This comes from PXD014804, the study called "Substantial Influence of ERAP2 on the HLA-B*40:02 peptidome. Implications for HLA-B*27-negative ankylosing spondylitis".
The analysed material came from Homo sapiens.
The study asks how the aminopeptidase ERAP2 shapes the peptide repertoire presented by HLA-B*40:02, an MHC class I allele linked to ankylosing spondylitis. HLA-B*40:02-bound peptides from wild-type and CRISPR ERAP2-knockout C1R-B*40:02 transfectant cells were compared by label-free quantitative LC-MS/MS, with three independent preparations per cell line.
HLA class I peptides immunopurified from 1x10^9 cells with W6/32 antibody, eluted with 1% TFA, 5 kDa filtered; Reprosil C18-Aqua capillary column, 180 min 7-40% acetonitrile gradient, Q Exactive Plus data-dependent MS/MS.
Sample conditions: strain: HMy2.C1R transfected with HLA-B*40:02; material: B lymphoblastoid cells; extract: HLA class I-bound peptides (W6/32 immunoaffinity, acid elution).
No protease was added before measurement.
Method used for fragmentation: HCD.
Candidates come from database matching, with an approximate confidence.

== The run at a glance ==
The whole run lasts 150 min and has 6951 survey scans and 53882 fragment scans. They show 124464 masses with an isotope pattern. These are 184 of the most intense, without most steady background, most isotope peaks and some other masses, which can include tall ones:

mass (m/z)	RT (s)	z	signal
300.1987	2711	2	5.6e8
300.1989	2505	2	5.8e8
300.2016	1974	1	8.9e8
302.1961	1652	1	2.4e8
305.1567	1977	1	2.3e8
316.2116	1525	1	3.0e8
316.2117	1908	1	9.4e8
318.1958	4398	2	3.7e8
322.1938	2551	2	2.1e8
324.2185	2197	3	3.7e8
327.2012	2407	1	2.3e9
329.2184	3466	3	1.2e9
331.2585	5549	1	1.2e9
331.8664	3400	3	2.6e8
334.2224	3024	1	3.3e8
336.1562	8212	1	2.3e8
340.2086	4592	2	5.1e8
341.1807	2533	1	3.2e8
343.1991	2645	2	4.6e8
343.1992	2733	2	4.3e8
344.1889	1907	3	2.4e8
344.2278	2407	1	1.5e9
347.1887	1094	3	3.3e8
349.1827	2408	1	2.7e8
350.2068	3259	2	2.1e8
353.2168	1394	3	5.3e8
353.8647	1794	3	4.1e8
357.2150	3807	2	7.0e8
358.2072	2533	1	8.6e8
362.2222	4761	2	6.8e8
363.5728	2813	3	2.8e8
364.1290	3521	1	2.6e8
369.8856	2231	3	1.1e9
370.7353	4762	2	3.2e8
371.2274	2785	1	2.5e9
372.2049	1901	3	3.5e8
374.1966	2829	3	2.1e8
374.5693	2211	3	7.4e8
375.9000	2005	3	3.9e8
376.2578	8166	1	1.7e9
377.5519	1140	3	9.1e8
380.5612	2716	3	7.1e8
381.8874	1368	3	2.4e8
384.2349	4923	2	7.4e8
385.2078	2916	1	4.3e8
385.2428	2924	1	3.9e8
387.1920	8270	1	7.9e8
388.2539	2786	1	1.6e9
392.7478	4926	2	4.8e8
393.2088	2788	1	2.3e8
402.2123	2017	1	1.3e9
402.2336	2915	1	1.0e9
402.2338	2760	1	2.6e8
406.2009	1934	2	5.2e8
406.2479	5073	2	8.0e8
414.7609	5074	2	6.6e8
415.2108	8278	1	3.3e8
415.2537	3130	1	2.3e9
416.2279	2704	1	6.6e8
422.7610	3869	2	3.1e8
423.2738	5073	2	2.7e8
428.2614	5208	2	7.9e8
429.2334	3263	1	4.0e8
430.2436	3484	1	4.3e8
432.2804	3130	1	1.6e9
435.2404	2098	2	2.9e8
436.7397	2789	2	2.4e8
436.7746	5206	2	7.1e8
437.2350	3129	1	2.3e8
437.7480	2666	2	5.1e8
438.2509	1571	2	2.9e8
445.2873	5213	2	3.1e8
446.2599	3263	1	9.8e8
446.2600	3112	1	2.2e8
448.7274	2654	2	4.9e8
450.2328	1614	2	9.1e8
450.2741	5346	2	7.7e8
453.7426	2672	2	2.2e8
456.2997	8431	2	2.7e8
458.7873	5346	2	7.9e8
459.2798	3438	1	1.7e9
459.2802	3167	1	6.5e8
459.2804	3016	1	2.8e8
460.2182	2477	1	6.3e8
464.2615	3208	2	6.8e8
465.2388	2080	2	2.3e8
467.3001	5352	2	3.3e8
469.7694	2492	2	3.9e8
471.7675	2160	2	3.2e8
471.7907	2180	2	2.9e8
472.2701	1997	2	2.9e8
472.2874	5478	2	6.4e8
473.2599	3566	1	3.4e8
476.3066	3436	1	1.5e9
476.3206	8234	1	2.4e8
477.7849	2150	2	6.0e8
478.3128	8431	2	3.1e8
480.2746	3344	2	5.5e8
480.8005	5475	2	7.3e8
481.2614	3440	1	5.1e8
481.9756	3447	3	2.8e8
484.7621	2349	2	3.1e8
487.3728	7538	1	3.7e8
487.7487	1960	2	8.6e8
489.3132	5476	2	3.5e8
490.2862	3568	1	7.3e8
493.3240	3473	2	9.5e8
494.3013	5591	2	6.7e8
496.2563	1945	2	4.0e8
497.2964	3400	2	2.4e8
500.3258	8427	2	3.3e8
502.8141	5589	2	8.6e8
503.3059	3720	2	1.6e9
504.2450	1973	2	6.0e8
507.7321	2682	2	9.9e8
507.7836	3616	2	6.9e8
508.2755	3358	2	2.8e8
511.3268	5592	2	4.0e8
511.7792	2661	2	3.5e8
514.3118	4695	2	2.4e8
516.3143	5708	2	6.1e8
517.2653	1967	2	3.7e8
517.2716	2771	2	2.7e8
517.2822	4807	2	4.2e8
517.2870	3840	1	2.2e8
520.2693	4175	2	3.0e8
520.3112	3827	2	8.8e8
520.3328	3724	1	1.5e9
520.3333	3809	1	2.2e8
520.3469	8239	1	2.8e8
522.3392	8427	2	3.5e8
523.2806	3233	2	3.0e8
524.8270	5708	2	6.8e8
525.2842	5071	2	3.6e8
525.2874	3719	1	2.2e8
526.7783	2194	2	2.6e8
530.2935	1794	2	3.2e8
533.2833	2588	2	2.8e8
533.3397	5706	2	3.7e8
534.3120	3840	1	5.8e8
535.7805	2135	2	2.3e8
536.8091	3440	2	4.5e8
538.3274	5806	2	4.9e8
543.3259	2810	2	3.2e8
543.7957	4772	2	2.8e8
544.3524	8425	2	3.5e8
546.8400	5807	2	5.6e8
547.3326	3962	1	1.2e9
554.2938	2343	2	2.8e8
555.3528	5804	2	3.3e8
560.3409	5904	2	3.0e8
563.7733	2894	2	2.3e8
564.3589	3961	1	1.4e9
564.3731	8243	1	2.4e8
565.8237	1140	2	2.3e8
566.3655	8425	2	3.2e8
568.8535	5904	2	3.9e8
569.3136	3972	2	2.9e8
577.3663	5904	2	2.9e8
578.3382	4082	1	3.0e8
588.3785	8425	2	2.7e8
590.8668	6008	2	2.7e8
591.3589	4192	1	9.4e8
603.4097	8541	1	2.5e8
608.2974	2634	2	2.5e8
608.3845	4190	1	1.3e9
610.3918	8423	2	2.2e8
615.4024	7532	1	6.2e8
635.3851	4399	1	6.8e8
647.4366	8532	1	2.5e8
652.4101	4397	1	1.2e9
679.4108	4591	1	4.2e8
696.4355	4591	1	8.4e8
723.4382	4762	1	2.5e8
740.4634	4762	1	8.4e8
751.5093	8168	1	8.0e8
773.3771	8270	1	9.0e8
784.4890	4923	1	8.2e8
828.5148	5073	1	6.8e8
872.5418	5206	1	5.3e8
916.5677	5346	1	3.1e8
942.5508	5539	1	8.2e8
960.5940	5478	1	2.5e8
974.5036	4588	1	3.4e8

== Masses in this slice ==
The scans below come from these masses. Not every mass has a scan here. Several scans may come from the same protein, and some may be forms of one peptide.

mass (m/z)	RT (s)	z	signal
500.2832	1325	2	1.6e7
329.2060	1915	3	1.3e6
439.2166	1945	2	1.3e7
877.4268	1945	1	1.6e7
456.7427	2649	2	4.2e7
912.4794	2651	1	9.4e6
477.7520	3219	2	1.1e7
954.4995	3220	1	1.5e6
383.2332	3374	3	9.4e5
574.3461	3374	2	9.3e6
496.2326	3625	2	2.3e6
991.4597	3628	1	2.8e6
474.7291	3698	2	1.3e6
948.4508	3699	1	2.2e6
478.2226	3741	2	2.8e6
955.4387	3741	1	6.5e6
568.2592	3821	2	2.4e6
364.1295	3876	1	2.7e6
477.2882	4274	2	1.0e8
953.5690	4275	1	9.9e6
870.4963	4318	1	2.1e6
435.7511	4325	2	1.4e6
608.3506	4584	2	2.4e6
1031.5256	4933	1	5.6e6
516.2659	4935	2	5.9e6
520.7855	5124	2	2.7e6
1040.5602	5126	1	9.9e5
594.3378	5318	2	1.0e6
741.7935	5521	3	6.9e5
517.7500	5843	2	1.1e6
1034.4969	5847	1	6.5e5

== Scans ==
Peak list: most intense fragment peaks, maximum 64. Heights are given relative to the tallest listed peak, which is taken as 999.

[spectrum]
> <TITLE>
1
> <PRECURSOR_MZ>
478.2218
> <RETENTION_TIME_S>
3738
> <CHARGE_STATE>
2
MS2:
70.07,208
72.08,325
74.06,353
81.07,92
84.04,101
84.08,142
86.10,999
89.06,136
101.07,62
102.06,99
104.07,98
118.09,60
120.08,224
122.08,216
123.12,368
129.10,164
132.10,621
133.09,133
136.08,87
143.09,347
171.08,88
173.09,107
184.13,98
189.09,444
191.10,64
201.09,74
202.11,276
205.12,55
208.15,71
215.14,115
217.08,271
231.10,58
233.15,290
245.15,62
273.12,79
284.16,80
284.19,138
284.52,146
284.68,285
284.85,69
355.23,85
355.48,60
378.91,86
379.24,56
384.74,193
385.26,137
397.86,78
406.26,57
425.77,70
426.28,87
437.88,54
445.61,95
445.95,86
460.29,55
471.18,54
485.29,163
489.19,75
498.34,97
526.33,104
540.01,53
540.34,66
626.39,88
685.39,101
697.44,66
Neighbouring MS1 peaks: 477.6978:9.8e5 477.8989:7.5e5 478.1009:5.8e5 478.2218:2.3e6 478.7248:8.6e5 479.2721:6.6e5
Interpreted peaks: 74.06 (imm T), 84.04 (imm E-H2O), 86.10 (imm L/I), 102.06 (imm E), 120.08 (imm F), 132.10 (y1), 189.09 (a2), 215.14 (y2-H2O), 217.08 (b2), 233.15 (y2), 273.12 (internal GNT), 471.18 (b5-H2O), 489.19 (b5)
Best match: SEGNTFSTL, confident, 98%

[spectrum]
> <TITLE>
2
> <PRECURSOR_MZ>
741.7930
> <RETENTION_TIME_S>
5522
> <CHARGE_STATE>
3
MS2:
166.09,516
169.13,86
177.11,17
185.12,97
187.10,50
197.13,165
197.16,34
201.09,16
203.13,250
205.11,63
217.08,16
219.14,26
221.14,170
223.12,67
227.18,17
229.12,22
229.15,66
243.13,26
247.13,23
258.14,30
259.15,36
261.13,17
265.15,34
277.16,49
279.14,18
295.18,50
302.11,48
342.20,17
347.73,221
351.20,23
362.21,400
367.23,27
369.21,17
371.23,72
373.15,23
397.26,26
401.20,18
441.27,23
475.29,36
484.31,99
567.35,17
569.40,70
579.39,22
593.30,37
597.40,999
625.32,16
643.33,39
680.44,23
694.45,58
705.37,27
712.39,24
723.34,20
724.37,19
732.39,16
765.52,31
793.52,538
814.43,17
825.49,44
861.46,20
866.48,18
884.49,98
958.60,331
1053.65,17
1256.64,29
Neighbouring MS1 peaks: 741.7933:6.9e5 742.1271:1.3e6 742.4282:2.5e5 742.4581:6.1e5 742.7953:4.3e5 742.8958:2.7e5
Interpreted peaks: none made
Best match: unidentified

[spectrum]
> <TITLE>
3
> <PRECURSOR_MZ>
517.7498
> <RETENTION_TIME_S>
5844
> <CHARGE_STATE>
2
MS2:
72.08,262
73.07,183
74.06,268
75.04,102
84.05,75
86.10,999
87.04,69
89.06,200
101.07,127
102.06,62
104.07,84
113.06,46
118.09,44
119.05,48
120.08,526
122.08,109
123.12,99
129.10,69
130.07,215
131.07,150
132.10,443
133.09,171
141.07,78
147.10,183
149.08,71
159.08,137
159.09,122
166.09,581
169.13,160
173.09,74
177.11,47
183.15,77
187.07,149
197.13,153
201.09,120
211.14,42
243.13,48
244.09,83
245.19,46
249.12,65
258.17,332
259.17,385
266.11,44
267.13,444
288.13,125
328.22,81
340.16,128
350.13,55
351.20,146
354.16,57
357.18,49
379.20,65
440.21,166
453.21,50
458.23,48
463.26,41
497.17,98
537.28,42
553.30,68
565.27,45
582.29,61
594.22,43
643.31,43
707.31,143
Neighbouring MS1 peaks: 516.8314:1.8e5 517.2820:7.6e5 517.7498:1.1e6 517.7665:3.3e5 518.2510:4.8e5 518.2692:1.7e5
Interpreted peaks: 74.06 (imm T), 84.05 (imm E-H2O), 86.10 (imm L/I), 101.07 (imm Q), 102.06 (imm E), 120.08 (imm F), 159.08 (a2), 159.09 (imm W), 166.09 (y1), 187.07 (b2), 249.12 (y2-H2O), 267.13 (y2), 453.21 (y3), 582.29 (b6)
Best match: GEQGPIWTF, confident, 98%

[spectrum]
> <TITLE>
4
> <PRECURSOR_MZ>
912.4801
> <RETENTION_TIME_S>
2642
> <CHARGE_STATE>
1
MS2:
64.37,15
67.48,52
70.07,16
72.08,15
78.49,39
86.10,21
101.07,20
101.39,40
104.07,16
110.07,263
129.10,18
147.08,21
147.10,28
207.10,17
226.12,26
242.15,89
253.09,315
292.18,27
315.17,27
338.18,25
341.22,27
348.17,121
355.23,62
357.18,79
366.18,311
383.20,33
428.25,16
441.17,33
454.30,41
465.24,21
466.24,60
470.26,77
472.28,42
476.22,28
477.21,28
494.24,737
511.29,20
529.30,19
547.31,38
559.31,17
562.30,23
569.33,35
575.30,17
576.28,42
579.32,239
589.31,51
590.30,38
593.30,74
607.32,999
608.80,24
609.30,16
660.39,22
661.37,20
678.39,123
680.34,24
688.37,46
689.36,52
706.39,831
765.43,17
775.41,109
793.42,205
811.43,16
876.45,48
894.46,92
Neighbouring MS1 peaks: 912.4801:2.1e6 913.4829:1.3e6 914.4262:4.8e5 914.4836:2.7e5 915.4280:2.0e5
Interpreted peaks: 72.08 (imm V), 86.10 (imm L/I), 101.07 (imm Q), 110.07 (imm H), 207.10 (y2), 242.15 (internal IQ), 253.09 (b2), 338.18 (a3), 341.22 (internal QIV), 355.23 (internal IQI), 357.18 (internal DIQ), 366.18 (b3), 428.25 (internal QIVS), 454.30 (internal IQIV), 466.24 (a4), 470.26 (internal DIQI), 476.22 (b4-H2O), 477.21 (b4-NH3), 494.24 (b4), 529.30 (y5-H2O), 547.31 (y5), 579.32 (a5), 589.31 (b5-H2O), 590.30 (b5-NH3), 607.32 (b5), 660.39 (y6), 678.39 (a6), 688.37 (b6-H2O), 689.36 (b6-NH3), 706.39 (b6), 765.43 (a7), 793.42 (b7), 894.46 (prec-H2O)
Best match: HDIQIVST, confident, 99%

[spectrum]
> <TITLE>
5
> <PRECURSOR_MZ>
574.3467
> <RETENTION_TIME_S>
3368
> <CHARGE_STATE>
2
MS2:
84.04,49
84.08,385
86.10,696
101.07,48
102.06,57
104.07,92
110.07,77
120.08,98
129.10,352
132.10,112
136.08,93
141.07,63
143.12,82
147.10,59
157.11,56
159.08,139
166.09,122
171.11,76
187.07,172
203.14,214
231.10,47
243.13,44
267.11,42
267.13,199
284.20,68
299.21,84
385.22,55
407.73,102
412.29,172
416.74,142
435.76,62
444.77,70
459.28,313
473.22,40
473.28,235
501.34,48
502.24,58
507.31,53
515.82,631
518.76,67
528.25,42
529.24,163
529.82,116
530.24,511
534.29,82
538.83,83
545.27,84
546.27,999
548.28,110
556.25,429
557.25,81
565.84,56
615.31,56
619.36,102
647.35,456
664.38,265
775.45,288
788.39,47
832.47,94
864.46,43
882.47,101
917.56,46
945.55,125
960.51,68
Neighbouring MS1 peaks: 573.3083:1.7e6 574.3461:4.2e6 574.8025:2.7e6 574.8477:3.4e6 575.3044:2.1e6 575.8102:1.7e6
Interpreted peaks: 84.04 (imm E-H2O), 84.08 (imm K-NH3), 86.10 (imm L/I), 102.06 (imm E), 136.08 (imm Y), 203.14 (y2), 284.20 (internal GLL), 299.21 (internal KGL), 385.22 (b3), 407.73 (b7-H2O++), 412.29 (internal KGLL), 416.74 (b7++), 473.28 (b8++), 501.34 (y5), 529.82 (b9++), 548.28 (b4), 565.84 (prec-NH3++), 619.36 (a5), 647.35 (b5), 775.45 (b6), 832.47 (b7), 917.56 (a8), 945.55 (b8)
Best match: REVYVKGLLA, confident, 99%

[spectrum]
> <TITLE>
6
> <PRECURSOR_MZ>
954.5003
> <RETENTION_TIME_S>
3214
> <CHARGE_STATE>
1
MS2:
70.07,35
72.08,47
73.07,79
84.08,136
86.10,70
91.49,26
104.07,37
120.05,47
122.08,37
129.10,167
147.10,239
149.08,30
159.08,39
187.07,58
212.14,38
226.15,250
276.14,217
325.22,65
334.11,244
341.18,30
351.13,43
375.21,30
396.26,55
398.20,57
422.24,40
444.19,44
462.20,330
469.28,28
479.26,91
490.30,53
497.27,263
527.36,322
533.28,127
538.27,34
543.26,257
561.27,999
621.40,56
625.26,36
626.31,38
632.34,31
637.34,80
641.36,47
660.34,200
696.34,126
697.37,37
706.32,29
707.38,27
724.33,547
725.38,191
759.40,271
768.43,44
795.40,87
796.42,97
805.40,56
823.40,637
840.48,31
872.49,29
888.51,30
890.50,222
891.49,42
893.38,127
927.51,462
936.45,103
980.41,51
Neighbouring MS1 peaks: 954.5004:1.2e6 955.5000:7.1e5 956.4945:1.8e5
Interpreted peaks: 72.08 (imm V), 84.08 (imm K-NH3), 86.10 (imm L/I), 159.08 (a2), 187.07 (b2), 276.14 (internal M[+15.9949]K), 334.11 (b3), 375.21 (internal M[+15.9949]KV), 398.20 (b4-CH4SO), 444.19 (b4-H2O), 462.20 (b4), 490.30 (internal KVYV), 497.27 (b5-CH4SO), 533.28 (a5), 538.27 (internal M[+15.9949]KVY), 543.26 (b5-H2O), 561.27 (b5), 621.40 (y5), 660.34 (b6-CH4SO), 696.34 (a6), 706.32 (b6-H2O), 724.33 (b6), 759.40 (b7-CH4SO), 768.43 (y6), 795.40 (a7), 805.40 (b7-H2O), 823.40 (b7), 890.50 (prec-CH4SO)
Best match: GEM[+15.9949]KVYVI, confident, 99%

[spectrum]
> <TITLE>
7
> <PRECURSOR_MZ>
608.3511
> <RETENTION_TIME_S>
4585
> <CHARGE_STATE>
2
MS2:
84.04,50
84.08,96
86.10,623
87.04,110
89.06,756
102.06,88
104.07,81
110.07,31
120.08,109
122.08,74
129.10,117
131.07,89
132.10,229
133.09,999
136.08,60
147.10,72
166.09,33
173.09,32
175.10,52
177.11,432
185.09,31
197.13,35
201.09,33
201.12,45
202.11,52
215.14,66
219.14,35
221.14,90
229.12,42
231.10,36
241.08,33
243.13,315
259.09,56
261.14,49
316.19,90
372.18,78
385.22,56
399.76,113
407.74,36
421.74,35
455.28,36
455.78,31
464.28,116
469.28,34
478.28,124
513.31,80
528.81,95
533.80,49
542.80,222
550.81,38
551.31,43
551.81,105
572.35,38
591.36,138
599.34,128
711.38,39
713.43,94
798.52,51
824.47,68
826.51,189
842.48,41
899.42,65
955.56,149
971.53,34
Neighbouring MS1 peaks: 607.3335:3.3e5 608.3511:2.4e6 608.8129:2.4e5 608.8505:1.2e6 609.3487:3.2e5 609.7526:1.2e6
Interpreted peaks: 84.04 (imm E-H2O), 84.08 (imm K-NH3), 86.10 (imm L/I), 102.06 (imm E), 132.10 (y1), 243.13 (y2-H2O), 261.14 (y2), 372.18 (y3-H2O), 385.22 (b3), 469.28 (b8-H2O++), 478.28 (b8++), 513.31 (b4), 533.80 (b9-H2O++), 542.80 (b9++), 599.34 (prec-H2O++), 713.43 (b6), 798.52 (a7), 826.51 (b7), 955.56 (b8)
Best match: REVKSLLEEL, confident, 99%

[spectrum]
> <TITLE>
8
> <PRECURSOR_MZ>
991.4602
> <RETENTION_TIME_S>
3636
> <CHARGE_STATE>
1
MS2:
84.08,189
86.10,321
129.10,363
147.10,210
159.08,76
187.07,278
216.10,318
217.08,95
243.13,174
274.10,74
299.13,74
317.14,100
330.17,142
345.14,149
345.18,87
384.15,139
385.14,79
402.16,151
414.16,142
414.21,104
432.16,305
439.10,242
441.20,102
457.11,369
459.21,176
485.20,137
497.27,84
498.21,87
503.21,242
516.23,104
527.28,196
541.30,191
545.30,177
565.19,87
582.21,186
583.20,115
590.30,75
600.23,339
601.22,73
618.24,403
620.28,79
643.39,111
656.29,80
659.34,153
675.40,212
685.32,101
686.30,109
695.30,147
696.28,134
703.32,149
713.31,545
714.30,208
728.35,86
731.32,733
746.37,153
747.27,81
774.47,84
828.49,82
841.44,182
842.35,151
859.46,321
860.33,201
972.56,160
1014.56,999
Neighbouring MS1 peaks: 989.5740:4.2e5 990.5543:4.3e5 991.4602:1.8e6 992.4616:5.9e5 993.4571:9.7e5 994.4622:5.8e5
Interpreted peaks: 86.10 (imm L/I), 159.08 (a2), 187.07 (b2), 243.13 (y2-H2O), 274.10 (b3), 299.13 (internal SQT-H2O), 317.14 (internal SQT), 330.17 (internal TDI), 345.14 (internal ESQ), 384.15 (b4-H2O), 385.14 (b4-NH3), 402.16 (b4), 459.21 (internal TDIE), 485.20 (b5-H2O), 503.21 (b5), 590.30 (y5), 600.23 (b6-H2O), 601.22 (b6-NH3), 618.24 (b6), 713.31 (b7-H2O), 714.30 (b7-NH3), 731.32 (b7), 842.35 (b8-H2O)
Best match: GESQTDIEI, fairly confident, 95%

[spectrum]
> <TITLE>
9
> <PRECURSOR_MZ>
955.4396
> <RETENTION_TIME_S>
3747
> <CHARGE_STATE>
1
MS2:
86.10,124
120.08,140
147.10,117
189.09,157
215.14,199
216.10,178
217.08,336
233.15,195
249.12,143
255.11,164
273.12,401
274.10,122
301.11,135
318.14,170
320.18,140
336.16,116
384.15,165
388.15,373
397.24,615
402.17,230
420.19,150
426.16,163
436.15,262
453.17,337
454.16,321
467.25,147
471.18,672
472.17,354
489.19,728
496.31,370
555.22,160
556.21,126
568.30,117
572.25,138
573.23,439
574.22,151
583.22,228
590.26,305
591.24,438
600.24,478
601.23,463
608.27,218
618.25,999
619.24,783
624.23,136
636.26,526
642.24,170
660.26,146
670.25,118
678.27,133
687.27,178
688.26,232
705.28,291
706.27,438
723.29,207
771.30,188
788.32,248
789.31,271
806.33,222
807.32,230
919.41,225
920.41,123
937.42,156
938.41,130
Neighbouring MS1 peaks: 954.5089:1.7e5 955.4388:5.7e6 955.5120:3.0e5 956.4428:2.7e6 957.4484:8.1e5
The same neutral mass as scan 1, in a different charge state and at about the same time. Shared peaks include that scan's b2, b5 and y2.
Interpreted peaks: 86.10 (imm L/I), 120.08 (imm F), 189.09 (a2), 215.14 (y2-H2O), 216.10 (internal NT), 217.08 (b2), 233.15 (y2), 249.12 (internal TF), 255.11 (internal GNT-H2O), 273.12 (internal GNT), 274.10 (b3), 301.11 (internal EGN), 318.14 (internal TFS-H2O), 320.18 (y3), 336.16 (internal TFS), 388.15 (b4), 420.19 (internal GNTF), 467.25 (y4), 471.18 (b5-H2O), 472.17 (b5-NH3), 489.19 (b5), 568.30 (y5), 608.27 (a6), 618.25 (b6-H2O), 619.24 (b6-NH3), 636.26 (b6), 705.28 (b7-H2O), 706.27 (b7-NH3), 723.29 (b7), 806.33 (b8-H2O), 807.32 (b8-NH3), 937.42 (prec-H2O), 938.41 (prec-NH3)
Best match: SEGNTFSTL, confident, 99%

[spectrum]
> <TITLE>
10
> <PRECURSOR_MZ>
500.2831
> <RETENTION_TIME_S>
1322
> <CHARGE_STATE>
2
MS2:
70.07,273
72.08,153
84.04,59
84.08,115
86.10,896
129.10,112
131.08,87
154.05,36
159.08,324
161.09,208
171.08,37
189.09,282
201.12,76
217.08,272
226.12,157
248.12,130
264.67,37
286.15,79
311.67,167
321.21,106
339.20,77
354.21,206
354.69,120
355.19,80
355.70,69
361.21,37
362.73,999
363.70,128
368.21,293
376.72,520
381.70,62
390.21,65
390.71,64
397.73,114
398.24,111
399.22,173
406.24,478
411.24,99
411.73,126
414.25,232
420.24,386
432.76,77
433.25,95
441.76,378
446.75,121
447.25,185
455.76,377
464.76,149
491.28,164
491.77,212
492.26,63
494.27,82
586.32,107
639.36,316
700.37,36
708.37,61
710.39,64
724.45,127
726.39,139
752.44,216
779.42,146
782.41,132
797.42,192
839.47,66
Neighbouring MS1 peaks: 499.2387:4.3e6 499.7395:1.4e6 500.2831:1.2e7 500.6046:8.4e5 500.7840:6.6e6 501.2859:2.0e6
Interpreted peaks: 70.07 (imm P), 84.04 (imm E-H2O), 84.08 (imm K-NH3), 86.10 (imm L/I), 131.08 (internal SA-CO), 159.08 (internal SA), 161.09 (y2), 201.12 (internal IS), 226.12 (internal PQ), 248.12 (y3), 286.15 (b2), 311.67 (b5-NH3++), 339.20 (internal PQI), 354.21 (internal KPQ), 361.21 (y4), 368.21 (b6-NH3++), 376.72 (b6++), 411.24 (b7-H2O++), 411.73 (b7-NH3++), 414.25 (b3), 420.24 (b7++), 446.75 (b8-H2O++), 447.25 (b8-NH3++), 455.76 (b8++), 491.28 (prec-H2O++), 491.77 (prec-NH3++), 494.27 (b4-NH3), 586.32 (y6), 639.36 (b5), 724.45 (a6), 752.44 (b6), 839.47 (b7)
Best match: REKPQISAA, confident, 99%

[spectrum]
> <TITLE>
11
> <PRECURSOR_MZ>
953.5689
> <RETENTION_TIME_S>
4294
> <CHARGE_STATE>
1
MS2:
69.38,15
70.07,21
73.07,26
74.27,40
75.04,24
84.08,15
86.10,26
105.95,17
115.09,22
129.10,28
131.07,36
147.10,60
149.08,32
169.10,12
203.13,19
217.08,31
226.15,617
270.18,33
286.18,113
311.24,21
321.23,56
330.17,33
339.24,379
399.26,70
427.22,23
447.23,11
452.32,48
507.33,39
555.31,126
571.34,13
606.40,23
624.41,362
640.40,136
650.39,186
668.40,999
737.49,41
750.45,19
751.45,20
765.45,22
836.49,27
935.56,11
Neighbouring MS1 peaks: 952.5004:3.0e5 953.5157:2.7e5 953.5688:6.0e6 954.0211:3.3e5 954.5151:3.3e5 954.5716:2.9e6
Interpreted peaks: 70.07 (imm P), 84.08 (imm K-NH3), 86.10 (imm L/I), 169.10 (internal PA), 217.08 (b2), 226.15 (internal PK), 286.18 (y3), 330.17 (b3), 339.24 (internal IPK), 399.26 (y4), 427.22 (b4), 452.32 (internal IPKL), 507.33 (internal PKLPA), 555.31 (b5), 624.41 (y6), 640.40 (a6), 650.39 (b6-H2O), 668.40 (b6), 737.49 (y7), 765.45 (b7), 836.49 (b8), 935.56 (prec-H2O)
Best match: SEIPKLPAV, confident, 99%

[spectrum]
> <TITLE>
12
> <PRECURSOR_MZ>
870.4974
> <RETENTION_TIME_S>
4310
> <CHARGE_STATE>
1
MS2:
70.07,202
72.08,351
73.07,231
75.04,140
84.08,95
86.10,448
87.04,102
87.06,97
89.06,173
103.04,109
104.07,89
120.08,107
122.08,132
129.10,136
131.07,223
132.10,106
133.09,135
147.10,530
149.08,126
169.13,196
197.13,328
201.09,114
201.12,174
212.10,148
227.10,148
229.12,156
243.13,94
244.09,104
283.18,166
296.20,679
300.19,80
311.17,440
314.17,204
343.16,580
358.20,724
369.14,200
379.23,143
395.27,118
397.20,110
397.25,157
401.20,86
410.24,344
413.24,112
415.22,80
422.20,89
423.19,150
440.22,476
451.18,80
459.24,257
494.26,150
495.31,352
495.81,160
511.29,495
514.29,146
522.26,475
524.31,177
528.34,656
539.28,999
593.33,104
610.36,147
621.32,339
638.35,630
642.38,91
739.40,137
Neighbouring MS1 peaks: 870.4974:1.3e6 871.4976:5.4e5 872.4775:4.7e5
Interpreted peaks: 70.07 (imm P), 72.08 (imm V), 86.10 (imm L/I), 87.06 (imm N), 132.10 (y1), 201.12 (a2), 229.12 (b2), 296.20 (internal PVV), 300.19 (internal VVT), 311.17 (internal NPV), 343.16 (b3), 410.24 (internal NPVV), 422.20 (b4-H2O), 423.19 (b4-NH3), 440.22 (b4), 511.29 (a5), 522.26 (b5-NH3), 528.34 (y5), 539.28 (b5), 621.32 (b6-NH3), 638.35 (b6), 642.38 (y6), 739.40 (b7)
Best match: VENPVVTL, confident, 99%

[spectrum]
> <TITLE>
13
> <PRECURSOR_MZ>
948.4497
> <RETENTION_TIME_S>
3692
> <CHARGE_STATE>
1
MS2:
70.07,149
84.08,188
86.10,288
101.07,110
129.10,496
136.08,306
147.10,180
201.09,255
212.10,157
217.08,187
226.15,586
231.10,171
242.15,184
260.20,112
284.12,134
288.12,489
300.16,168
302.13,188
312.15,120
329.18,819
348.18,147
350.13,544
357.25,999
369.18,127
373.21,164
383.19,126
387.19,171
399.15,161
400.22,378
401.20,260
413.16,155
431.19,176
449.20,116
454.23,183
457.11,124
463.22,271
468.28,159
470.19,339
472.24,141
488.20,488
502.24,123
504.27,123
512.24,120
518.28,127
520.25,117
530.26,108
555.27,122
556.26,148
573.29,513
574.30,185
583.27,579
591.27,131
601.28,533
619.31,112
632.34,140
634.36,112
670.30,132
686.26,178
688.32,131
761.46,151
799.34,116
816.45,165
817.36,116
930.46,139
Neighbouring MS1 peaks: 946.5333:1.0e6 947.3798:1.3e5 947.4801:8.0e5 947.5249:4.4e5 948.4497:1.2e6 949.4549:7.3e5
Interpreted peaks: 86.10 (imm L/I), 201.09 (b2), 288.12 (internal TEG), 300.16 (internal EGI), 302.13 (b3), 348.18 (y3), 387.19 (internal EGIS), 401.20 (internal TEGI), 413.16 (b4-H2O), 431.19 (b4), 470.19 (b5-H2O), 488.20 (b5), 518.28 (y5), 573.29 (a6), 583.27 (b6-H2O), 601.28 (b6), 670.30 (b7-H2O), 688.32 (b7), 799.34 (b8-H2O), 817.36 (b8), 930.46 (prec-H2O)
Best match: AETEGISEL, confident, 99%

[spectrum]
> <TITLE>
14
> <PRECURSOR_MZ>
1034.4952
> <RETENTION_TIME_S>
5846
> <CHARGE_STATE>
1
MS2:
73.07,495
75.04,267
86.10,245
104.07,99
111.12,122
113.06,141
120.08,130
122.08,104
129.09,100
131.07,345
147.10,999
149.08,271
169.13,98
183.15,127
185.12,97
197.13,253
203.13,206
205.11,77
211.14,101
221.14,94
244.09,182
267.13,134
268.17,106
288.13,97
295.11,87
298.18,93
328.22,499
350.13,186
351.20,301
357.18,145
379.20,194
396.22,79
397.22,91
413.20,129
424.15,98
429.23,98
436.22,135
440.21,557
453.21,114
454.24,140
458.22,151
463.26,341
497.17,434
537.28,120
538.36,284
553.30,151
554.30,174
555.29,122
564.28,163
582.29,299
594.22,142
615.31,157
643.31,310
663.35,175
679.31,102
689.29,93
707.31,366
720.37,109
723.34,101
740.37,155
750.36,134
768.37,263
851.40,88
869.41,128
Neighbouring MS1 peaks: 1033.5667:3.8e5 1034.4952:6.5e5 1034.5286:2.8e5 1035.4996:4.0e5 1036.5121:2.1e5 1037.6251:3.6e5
The same neutral mass as scan 3, in a different charge state and at about the same time. The peaks in common include that scan's b6, y2 and y3.
Interpreted peaks: 86.10 (imm L/I), 120.08 (imm F), 267.13 (y2), 453.21 (y3), 564.28 (b6-H2O), 582.29 (b6), 663.35 (y5), 720.37 (y6), 740.37 (a7), 750.36 (b7-H2O), 768.37 (b7), 851.40 (b8-H2O), 869.41 (b8)
Best match: GEQGPIWTF, confident, 99%

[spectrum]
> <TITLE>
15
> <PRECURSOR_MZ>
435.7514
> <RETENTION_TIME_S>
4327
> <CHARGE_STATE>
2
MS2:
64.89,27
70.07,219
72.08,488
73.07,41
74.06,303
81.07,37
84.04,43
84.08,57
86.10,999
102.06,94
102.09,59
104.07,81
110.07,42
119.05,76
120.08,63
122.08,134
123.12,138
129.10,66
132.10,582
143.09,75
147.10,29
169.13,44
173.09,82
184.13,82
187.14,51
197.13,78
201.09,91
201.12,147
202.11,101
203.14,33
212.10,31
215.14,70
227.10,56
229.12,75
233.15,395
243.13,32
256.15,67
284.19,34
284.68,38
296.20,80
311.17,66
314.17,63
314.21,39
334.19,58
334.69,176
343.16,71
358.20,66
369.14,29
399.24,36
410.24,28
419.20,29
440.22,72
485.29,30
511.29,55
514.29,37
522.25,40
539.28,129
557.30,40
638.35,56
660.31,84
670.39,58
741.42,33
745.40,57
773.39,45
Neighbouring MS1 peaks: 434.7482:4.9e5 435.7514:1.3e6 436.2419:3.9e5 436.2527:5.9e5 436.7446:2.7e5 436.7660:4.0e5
Same neutral mass as scan 12, in a different charge state and at about the same time. The peaks in common include scan 12's b2, b3, b4, b5, b6 and y1.
Interpreted peaks: 70.07 (imm P), 72.08 (imm V), 74.06 (imm T), 84.04 (imm E-H2O), 86.10 (imm L/I), 102.06 (imm E), 132.10 (y1), 169.13 (internal PV-CO), 197.13 (internal PV), 201.12 (a2), 212.10 (internal NP), 215.14 (y2-H2O), 229.12 (b2), 233.15 (y2), 296.20 (internal PVV), 311.17 (internal NPV), 314.21 (y3-H2O), 343.16 (b3), 410.24 (internal NPVV), 440.22 (b4), 511.29 (a5), 539.28 (b5), 638.35 (b6)
Best match: VENPVVTL, confident, 99%

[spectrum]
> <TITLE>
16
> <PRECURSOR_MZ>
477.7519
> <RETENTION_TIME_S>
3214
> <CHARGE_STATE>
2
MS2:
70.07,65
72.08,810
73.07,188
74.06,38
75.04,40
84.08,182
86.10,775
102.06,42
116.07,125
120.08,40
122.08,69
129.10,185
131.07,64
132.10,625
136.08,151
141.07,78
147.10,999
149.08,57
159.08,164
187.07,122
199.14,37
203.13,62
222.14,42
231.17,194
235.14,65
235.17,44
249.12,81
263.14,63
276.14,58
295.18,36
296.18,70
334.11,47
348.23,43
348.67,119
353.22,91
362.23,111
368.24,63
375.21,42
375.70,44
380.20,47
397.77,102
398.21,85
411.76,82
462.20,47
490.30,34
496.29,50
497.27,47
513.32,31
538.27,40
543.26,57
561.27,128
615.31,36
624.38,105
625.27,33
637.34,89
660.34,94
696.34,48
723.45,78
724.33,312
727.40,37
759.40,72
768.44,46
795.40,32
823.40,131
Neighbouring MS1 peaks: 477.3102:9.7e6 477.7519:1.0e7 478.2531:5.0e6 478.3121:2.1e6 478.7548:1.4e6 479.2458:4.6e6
Same neutral mass as scan 6, in a different charge state and at about the same time. The peaks in common include scan 6's b2, b3, b4, b5, b6, b7 and y6.
Interpreted peaks: 72.08 (imm V), 84.08 (imm K-NH3), 86.10 (imm L/I), 102.06 (imm E), 132.10 (y1), 136.08 (imm Y), 159.08 (a2), 187.07 (b2), 231.17 (y2), 235.14 (internal VY-CO), 263.14 (internal VY), 276.14 (internal M[+15.9949]K), 334.11 (b3), 375.21 (internal M[+15.9949]KV), 398.21 (b4-CH4SO), 462.20 (b4), 490.30 (internal KVYV), 497.27 (b5-CH4SO), 538.27 (internal M[+15.9949]KVY), 543.26 (b5-H2O), 561.27 (b5), 660.34 (b6-CH4SO), 696.34 (a6), 724.33 (b6), 759.40 (b7-CH4SO), 768.44 (y6), 795.40 (a7), 823.40 (b7)
Best match: GEM[+15.9949]KVYVI, confident, 99%

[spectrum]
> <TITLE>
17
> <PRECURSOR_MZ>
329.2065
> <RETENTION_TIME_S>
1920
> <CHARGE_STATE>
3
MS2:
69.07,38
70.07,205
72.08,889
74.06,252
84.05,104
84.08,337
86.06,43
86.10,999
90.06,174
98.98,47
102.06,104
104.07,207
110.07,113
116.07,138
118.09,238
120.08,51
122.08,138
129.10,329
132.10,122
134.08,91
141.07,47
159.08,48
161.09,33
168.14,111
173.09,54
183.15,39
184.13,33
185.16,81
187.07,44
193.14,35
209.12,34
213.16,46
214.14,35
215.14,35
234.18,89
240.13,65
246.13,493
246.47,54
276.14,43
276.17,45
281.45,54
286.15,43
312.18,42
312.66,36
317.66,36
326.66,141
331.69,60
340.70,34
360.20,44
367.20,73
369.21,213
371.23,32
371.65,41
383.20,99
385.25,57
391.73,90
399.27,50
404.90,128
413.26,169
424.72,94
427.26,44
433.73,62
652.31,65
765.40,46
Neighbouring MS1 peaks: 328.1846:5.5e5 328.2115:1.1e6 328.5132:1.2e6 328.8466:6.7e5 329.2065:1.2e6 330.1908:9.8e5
Interpreted peaks: 72.08 (imm V), 84.05 (imm E-H2O), 84.08 (imm K-NH3), 86.10 (imm L/I), 90.06 (y1), 102.06 (imm E), 161.09 (y2), 240.13 (b2-H2O), 371.23 (b3), 413.26 (b7++)
Best match: KEINKIVAA, leaning, 80%

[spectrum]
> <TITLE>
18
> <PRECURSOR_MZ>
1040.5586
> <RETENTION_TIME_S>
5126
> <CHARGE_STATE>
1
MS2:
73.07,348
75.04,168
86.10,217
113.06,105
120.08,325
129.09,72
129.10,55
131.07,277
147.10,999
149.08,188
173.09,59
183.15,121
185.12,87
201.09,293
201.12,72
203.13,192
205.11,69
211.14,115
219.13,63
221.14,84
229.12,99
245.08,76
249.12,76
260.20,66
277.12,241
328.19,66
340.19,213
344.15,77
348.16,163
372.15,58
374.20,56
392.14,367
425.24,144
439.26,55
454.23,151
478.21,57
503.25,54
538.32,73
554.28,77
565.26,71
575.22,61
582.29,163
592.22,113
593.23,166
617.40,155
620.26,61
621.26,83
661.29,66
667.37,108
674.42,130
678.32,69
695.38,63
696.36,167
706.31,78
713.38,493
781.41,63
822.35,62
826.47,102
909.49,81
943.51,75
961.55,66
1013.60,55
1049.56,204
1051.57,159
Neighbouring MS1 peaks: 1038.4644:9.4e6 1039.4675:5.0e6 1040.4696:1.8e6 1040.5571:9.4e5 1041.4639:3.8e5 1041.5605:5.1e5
Interpreted peaks: 86.10 (imm L/I), 328.19 (b3), 374.20 (y3), 425.24 (b4), 503.25 (y4), 538.32 (b5), 667.37 (b6), 695.38 (y6-H2O), 696.36 (y6-NH3), 713.38 (y6), 781.41 (b7), 826.47 (y7)
Best match: VDLPIENQL, confident, 99%

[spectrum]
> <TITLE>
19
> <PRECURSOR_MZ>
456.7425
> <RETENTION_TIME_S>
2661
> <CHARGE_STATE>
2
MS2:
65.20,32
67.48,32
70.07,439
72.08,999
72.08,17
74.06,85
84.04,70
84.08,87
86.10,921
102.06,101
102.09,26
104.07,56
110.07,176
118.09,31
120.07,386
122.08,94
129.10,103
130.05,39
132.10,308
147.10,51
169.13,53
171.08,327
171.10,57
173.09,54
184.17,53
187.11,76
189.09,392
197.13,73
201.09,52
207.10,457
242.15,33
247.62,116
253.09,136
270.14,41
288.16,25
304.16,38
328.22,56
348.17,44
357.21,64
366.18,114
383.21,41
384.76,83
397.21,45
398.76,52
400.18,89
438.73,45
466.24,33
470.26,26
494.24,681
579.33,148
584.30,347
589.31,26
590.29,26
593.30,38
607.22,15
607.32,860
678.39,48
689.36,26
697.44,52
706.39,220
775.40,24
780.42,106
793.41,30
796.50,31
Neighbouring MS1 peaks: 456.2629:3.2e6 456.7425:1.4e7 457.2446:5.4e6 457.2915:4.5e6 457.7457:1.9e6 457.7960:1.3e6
Same neutral mass as scan 4, in a different charge state and at about the same time. The peaks in common include that scan's b2, b3, b4, b5, b6 and y2.
Interpreted peaks: 72.08 (imm V), 74.06 (imm T), 84.04 (imm Q-NH3), 86.10 (imm L/I), 102.06 (y1-H2O), 110.07 (imm H), 120.07 (y1), 187.11 (internal VS), 189.09 (y2-H2O), 207.10 (y2), 242.15 (internal IQ), 247.62 (b4++), 253.09 (b2), 288.16 (y3-H2O), 304.16 (b5++), 348.17 (b3-H2O), 366.18 (b3), 397.21 (b7++), 466.24 (a4), 470.26 (internal DIQI), 494.24 (b4), 579.33 (a5), 589.31 (b5-H2O), 590.29 (b5-NH3), 607.32 (b5), 678.39 (a6), 689.36 (b6-NH3), 706.39 (b6), 775.40 (b7-H2O)
Best match: HDIQIVST, confident, 98%

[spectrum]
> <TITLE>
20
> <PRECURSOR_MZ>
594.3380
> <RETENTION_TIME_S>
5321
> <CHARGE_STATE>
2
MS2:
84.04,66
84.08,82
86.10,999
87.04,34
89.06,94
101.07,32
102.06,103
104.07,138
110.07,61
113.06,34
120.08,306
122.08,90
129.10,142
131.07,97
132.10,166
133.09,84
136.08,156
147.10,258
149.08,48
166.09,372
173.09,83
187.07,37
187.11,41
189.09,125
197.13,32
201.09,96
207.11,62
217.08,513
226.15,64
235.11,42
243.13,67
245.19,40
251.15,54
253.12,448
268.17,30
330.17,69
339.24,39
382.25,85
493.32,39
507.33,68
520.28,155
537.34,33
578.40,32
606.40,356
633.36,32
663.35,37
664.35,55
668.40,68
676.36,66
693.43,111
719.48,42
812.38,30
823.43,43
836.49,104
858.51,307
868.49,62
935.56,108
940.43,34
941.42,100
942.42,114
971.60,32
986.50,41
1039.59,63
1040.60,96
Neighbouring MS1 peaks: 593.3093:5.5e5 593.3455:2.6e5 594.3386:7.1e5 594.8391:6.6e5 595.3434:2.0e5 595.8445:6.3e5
Compared with scan 11, the neutral mass is about 234.10 Da heavier. Shared peaks include that scan's b2, b3, b6 and b8. Moved by the same mass: that scan's y3 to 520.28 (y5 here), y4 to 633.36 (y6 here), y6 to 858.51 (y8 here).
Interpreted peaks: 84.04 (imm E-H2O), 84.08 (imm K-NH3), 86.10 (imm L/I), 102.06 (imm E), 120.08 (imm F), 166.09 (y1), 187.11 (internal VS), 189.09 (a2), 217.08 (b2), 226.15 (internal PK), 235.11 (y2-H2O), 243.13 (internal EI), 253.12 (y2), 268.17 (internal PAV), 330.17 (b3), 339.24 (internal IPK), 507.33 (internal PKLPA), 520.28 (y5), 606.40 (internal PKLPAV), 633.36 (y6), 668.40 (b6), 836.49 (b8), 858.51 (y8), 935.56 (b9)
Best match: SEIPKLPAVSF, confident, 99%

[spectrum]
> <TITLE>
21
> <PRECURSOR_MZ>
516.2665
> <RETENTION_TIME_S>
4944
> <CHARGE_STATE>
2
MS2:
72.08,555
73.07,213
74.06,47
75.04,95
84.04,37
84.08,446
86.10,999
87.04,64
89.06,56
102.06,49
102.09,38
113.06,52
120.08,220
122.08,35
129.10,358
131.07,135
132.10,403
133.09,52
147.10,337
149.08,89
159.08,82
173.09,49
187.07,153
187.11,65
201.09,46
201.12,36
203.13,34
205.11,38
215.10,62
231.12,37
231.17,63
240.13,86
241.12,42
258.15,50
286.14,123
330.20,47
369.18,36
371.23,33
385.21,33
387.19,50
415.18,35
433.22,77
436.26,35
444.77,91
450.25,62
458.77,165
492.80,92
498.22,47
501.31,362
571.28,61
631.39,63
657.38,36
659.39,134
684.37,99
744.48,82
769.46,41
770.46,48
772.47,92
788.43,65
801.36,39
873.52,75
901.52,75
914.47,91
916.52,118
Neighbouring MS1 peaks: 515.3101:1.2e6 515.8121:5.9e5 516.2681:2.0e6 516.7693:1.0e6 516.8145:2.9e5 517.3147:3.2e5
Interpreted peaks: 72.08 (imm V), 74.06 (imm T), 84.04 (imm E-H2O), 86.10 (imm L/I), 102.06 (imm E), 132.10 (y1), 159.08 (a2), 187.07 (b2), 231.17 (y2), 258.15 (a3), 286.14 (b3), 369.18 (b4-H2O), 387.19 (b4), 415.18 (internal EGLD), 498.22 (b5-H2O), 801.36 (b8)
Best match: GEVTEGLDVL, confident, 98%

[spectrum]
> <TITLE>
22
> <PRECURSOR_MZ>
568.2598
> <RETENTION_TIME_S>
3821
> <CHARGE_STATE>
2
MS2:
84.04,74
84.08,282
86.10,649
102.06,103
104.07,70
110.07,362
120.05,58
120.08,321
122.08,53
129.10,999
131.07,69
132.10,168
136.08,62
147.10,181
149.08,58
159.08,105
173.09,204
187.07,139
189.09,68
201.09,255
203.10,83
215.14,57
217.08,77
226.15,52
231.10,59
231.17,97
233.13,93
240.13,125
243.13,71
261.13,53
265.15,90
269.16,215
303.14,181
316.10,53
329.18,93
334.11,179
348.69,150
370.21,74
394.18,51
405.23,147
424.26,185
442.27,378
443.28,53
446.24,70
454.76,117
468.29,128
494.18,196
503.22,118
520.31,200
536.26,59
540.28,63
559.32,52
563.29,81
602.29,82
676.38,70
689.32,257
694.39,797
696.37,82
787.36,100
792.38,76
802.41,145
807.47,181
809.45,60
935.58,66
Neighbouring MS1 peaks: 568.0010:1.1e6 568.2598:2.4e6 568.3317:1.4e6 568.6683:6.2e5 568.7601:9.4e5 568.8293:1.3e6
Interpreted peaks: 84.04 (imm E-H2O), 86.10 (imm L/I), 102.06 (imm E), 110.07 (imm H), 120.08 (imm F), 159.08 (a2), 187.07 (b2), 303.14 (y2), 316.10 (b3-H2O), 334.11 (b3), 503.22 (y4), 536.26 (prec-CH4SO++), 602.29 (y5), 689.32 (y6), 802.41 (y7)
Best match: GEM[+15.9949]LSVAEHF, confident, 99%
Probable second peptide in the scan: AEKLPNLTHL/2 at m/z 568.33, with 132.10 (y1), 201.09 (b2), 269.16 (y2), 329.18 (b3), 370.21 (y3), 442.27 (b4), 694.39 (y6), 807.47 (y7)

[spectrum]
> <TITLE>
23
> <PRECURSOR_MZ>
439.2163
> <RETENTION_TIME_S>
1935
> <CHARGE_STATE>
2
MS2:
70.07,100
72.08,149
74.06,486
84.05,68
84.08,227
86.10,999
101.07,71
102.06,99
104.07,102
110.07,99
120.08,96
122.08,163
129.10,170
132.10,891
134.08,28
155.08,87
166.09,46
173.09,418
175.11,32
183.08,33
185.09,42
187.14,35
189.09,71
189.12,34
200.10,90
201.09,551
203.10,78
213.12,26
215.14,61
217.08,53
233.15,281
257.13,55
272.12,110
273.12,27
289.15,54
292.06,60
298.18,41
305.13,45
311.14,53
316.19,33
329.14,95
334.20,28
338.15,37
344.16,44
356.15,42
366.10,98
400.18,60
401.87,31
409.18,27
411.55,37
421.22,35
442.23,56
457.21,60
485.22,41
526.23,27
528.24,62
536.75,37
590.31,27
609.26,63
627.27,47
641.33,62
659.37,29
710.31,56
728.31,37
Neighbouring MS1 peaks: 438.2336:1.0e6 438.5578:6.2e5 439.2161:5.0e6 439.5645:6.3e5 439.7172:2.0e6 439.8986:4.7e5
Interpreted peaks: 74.06 (imm T), 84.05 (imm E-H2O), 86.10 (imm L/I), 101.07 (imm Q), 102.06 (imm E), 132.10 (y1), 173.09 (a2), 175.11 (internal TT-CO), 183.08 (b2-H2O), 185.09 (internal TT-H2O), 189.09 (internal ST), 200.10 (internal AQ), 201.09 (b2), 203.10 (internal TT), 215.14 (y2-H2O), 233.15 (y2), 257.13 (internal AQG), 272.12 (b3), 273.12 (internal QGS), 311.14 (internal EAQ-H2O), 316.19 (y3-H2O), 329.14 (internal EAQ), 334.20 (y3), 344.16 (internal AQGS), 400.18 (b4), 421.22 (y4), 457.21 (b5), 526.23 (b6-H2O), 627.27 (b7-H2O), 728.31 (b8-H2O)
Best match: AEAQGSTTL, confident, 99%

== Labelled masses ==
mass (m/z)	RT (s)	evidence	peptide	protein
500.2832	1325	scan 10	REKPQISAA	UBAP2
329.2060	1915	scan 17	KEINKIVAA (uncertain)	CNTRL, if the peptide is right
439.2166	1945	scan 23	AEAQGSTTL	NUP210
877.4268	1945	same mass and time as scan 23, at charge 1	AEAQGSTTL	NUP210
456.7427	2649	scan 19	HDIQIVST	NUP210
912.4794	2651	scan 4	HDIQIVST	NUP210
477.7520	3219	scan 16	GEM[+15.9949]KVYVI	NUP210
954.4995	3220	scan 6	GEM[+15.9949]KVYVI	NUP210
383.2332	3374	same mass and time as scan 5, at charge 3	REVYVKGLLA	CEP55
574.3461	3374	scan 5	REVYVKGLLA	CEP55
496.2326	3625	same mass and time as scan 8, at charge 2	GESQTDIEI	CCT3
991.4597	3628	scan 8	GESQTDIEI	CCT3
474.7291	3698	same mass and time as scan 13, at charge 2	AETEGISEL	NUP93
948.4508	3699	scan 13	AETEGISEL	NUP93
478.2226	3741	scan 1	SEGNTFSTL	NUP210
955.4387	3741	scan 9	SEGNTFSTL	NUP210
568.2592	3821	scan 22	GEM[+15.9949]LSVAEHF	CCT3
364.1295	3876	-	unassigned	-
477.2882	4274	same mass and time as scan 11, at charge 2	SEIPKLPAV	NAPSA
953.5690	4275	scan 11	SEIPKLPAV	NAPSA
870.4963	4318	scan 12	VENPVVTL	CNTRL
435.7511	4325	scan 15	VENPVVTL	CNTRL
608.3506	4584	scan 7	REVKSLLEEL	CNTRL
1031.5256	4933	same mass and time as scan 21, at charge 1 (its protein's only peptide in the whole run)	GEVTEGLDVL	PPIE (rests on one peptide)
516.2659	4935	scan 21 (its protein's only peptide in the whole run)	GEVTEGLDVL	PPIE (rests on one peptide)
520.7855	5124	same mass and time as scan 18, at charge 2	VDLPIENQL	HSPA4
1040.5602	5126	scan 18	VDLPIENQL	HSPA4
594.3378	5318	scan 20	SEIPKLPAVSF	NAPSA
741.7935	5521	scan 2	unassigned	-
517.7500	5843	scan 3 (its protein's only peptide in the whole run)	GEQGPIWTF	STK25 (rests on one peptide)
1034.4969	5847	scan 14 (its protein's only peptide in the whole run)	GEQGPIWTF	STK25 (rests on one peptide)

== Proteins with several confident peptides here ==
- Scans 1, 4, 6, 9, 16, 19 and 23: 4 peptides of Nuclear pore membrane glycoprotein 210 (NUP210, Q8TEM1). These scans cover residues 117-124, 144-152, 526-533 and 612-620 of its 1887 residues.
- Scans 7, 12 and 15: 2 peptides of Centriolin (CNTRL, Q7Z7A1). These scans cover residues 226-233 and 1643-1652 of its 2325 residues. Scan 17 may belong here too.
- Scans 8 and 22: 2 peptides of T-complex protein 1 subunit gamma (CCT3, P49368). These scans cover residues 103-112 and 250-258 of its 545 residues.
- Scans 11 and 20: 2 peptides of Napsin-A (NAPSA, O96009). These scans cover residues 318-328 of its 420 residues.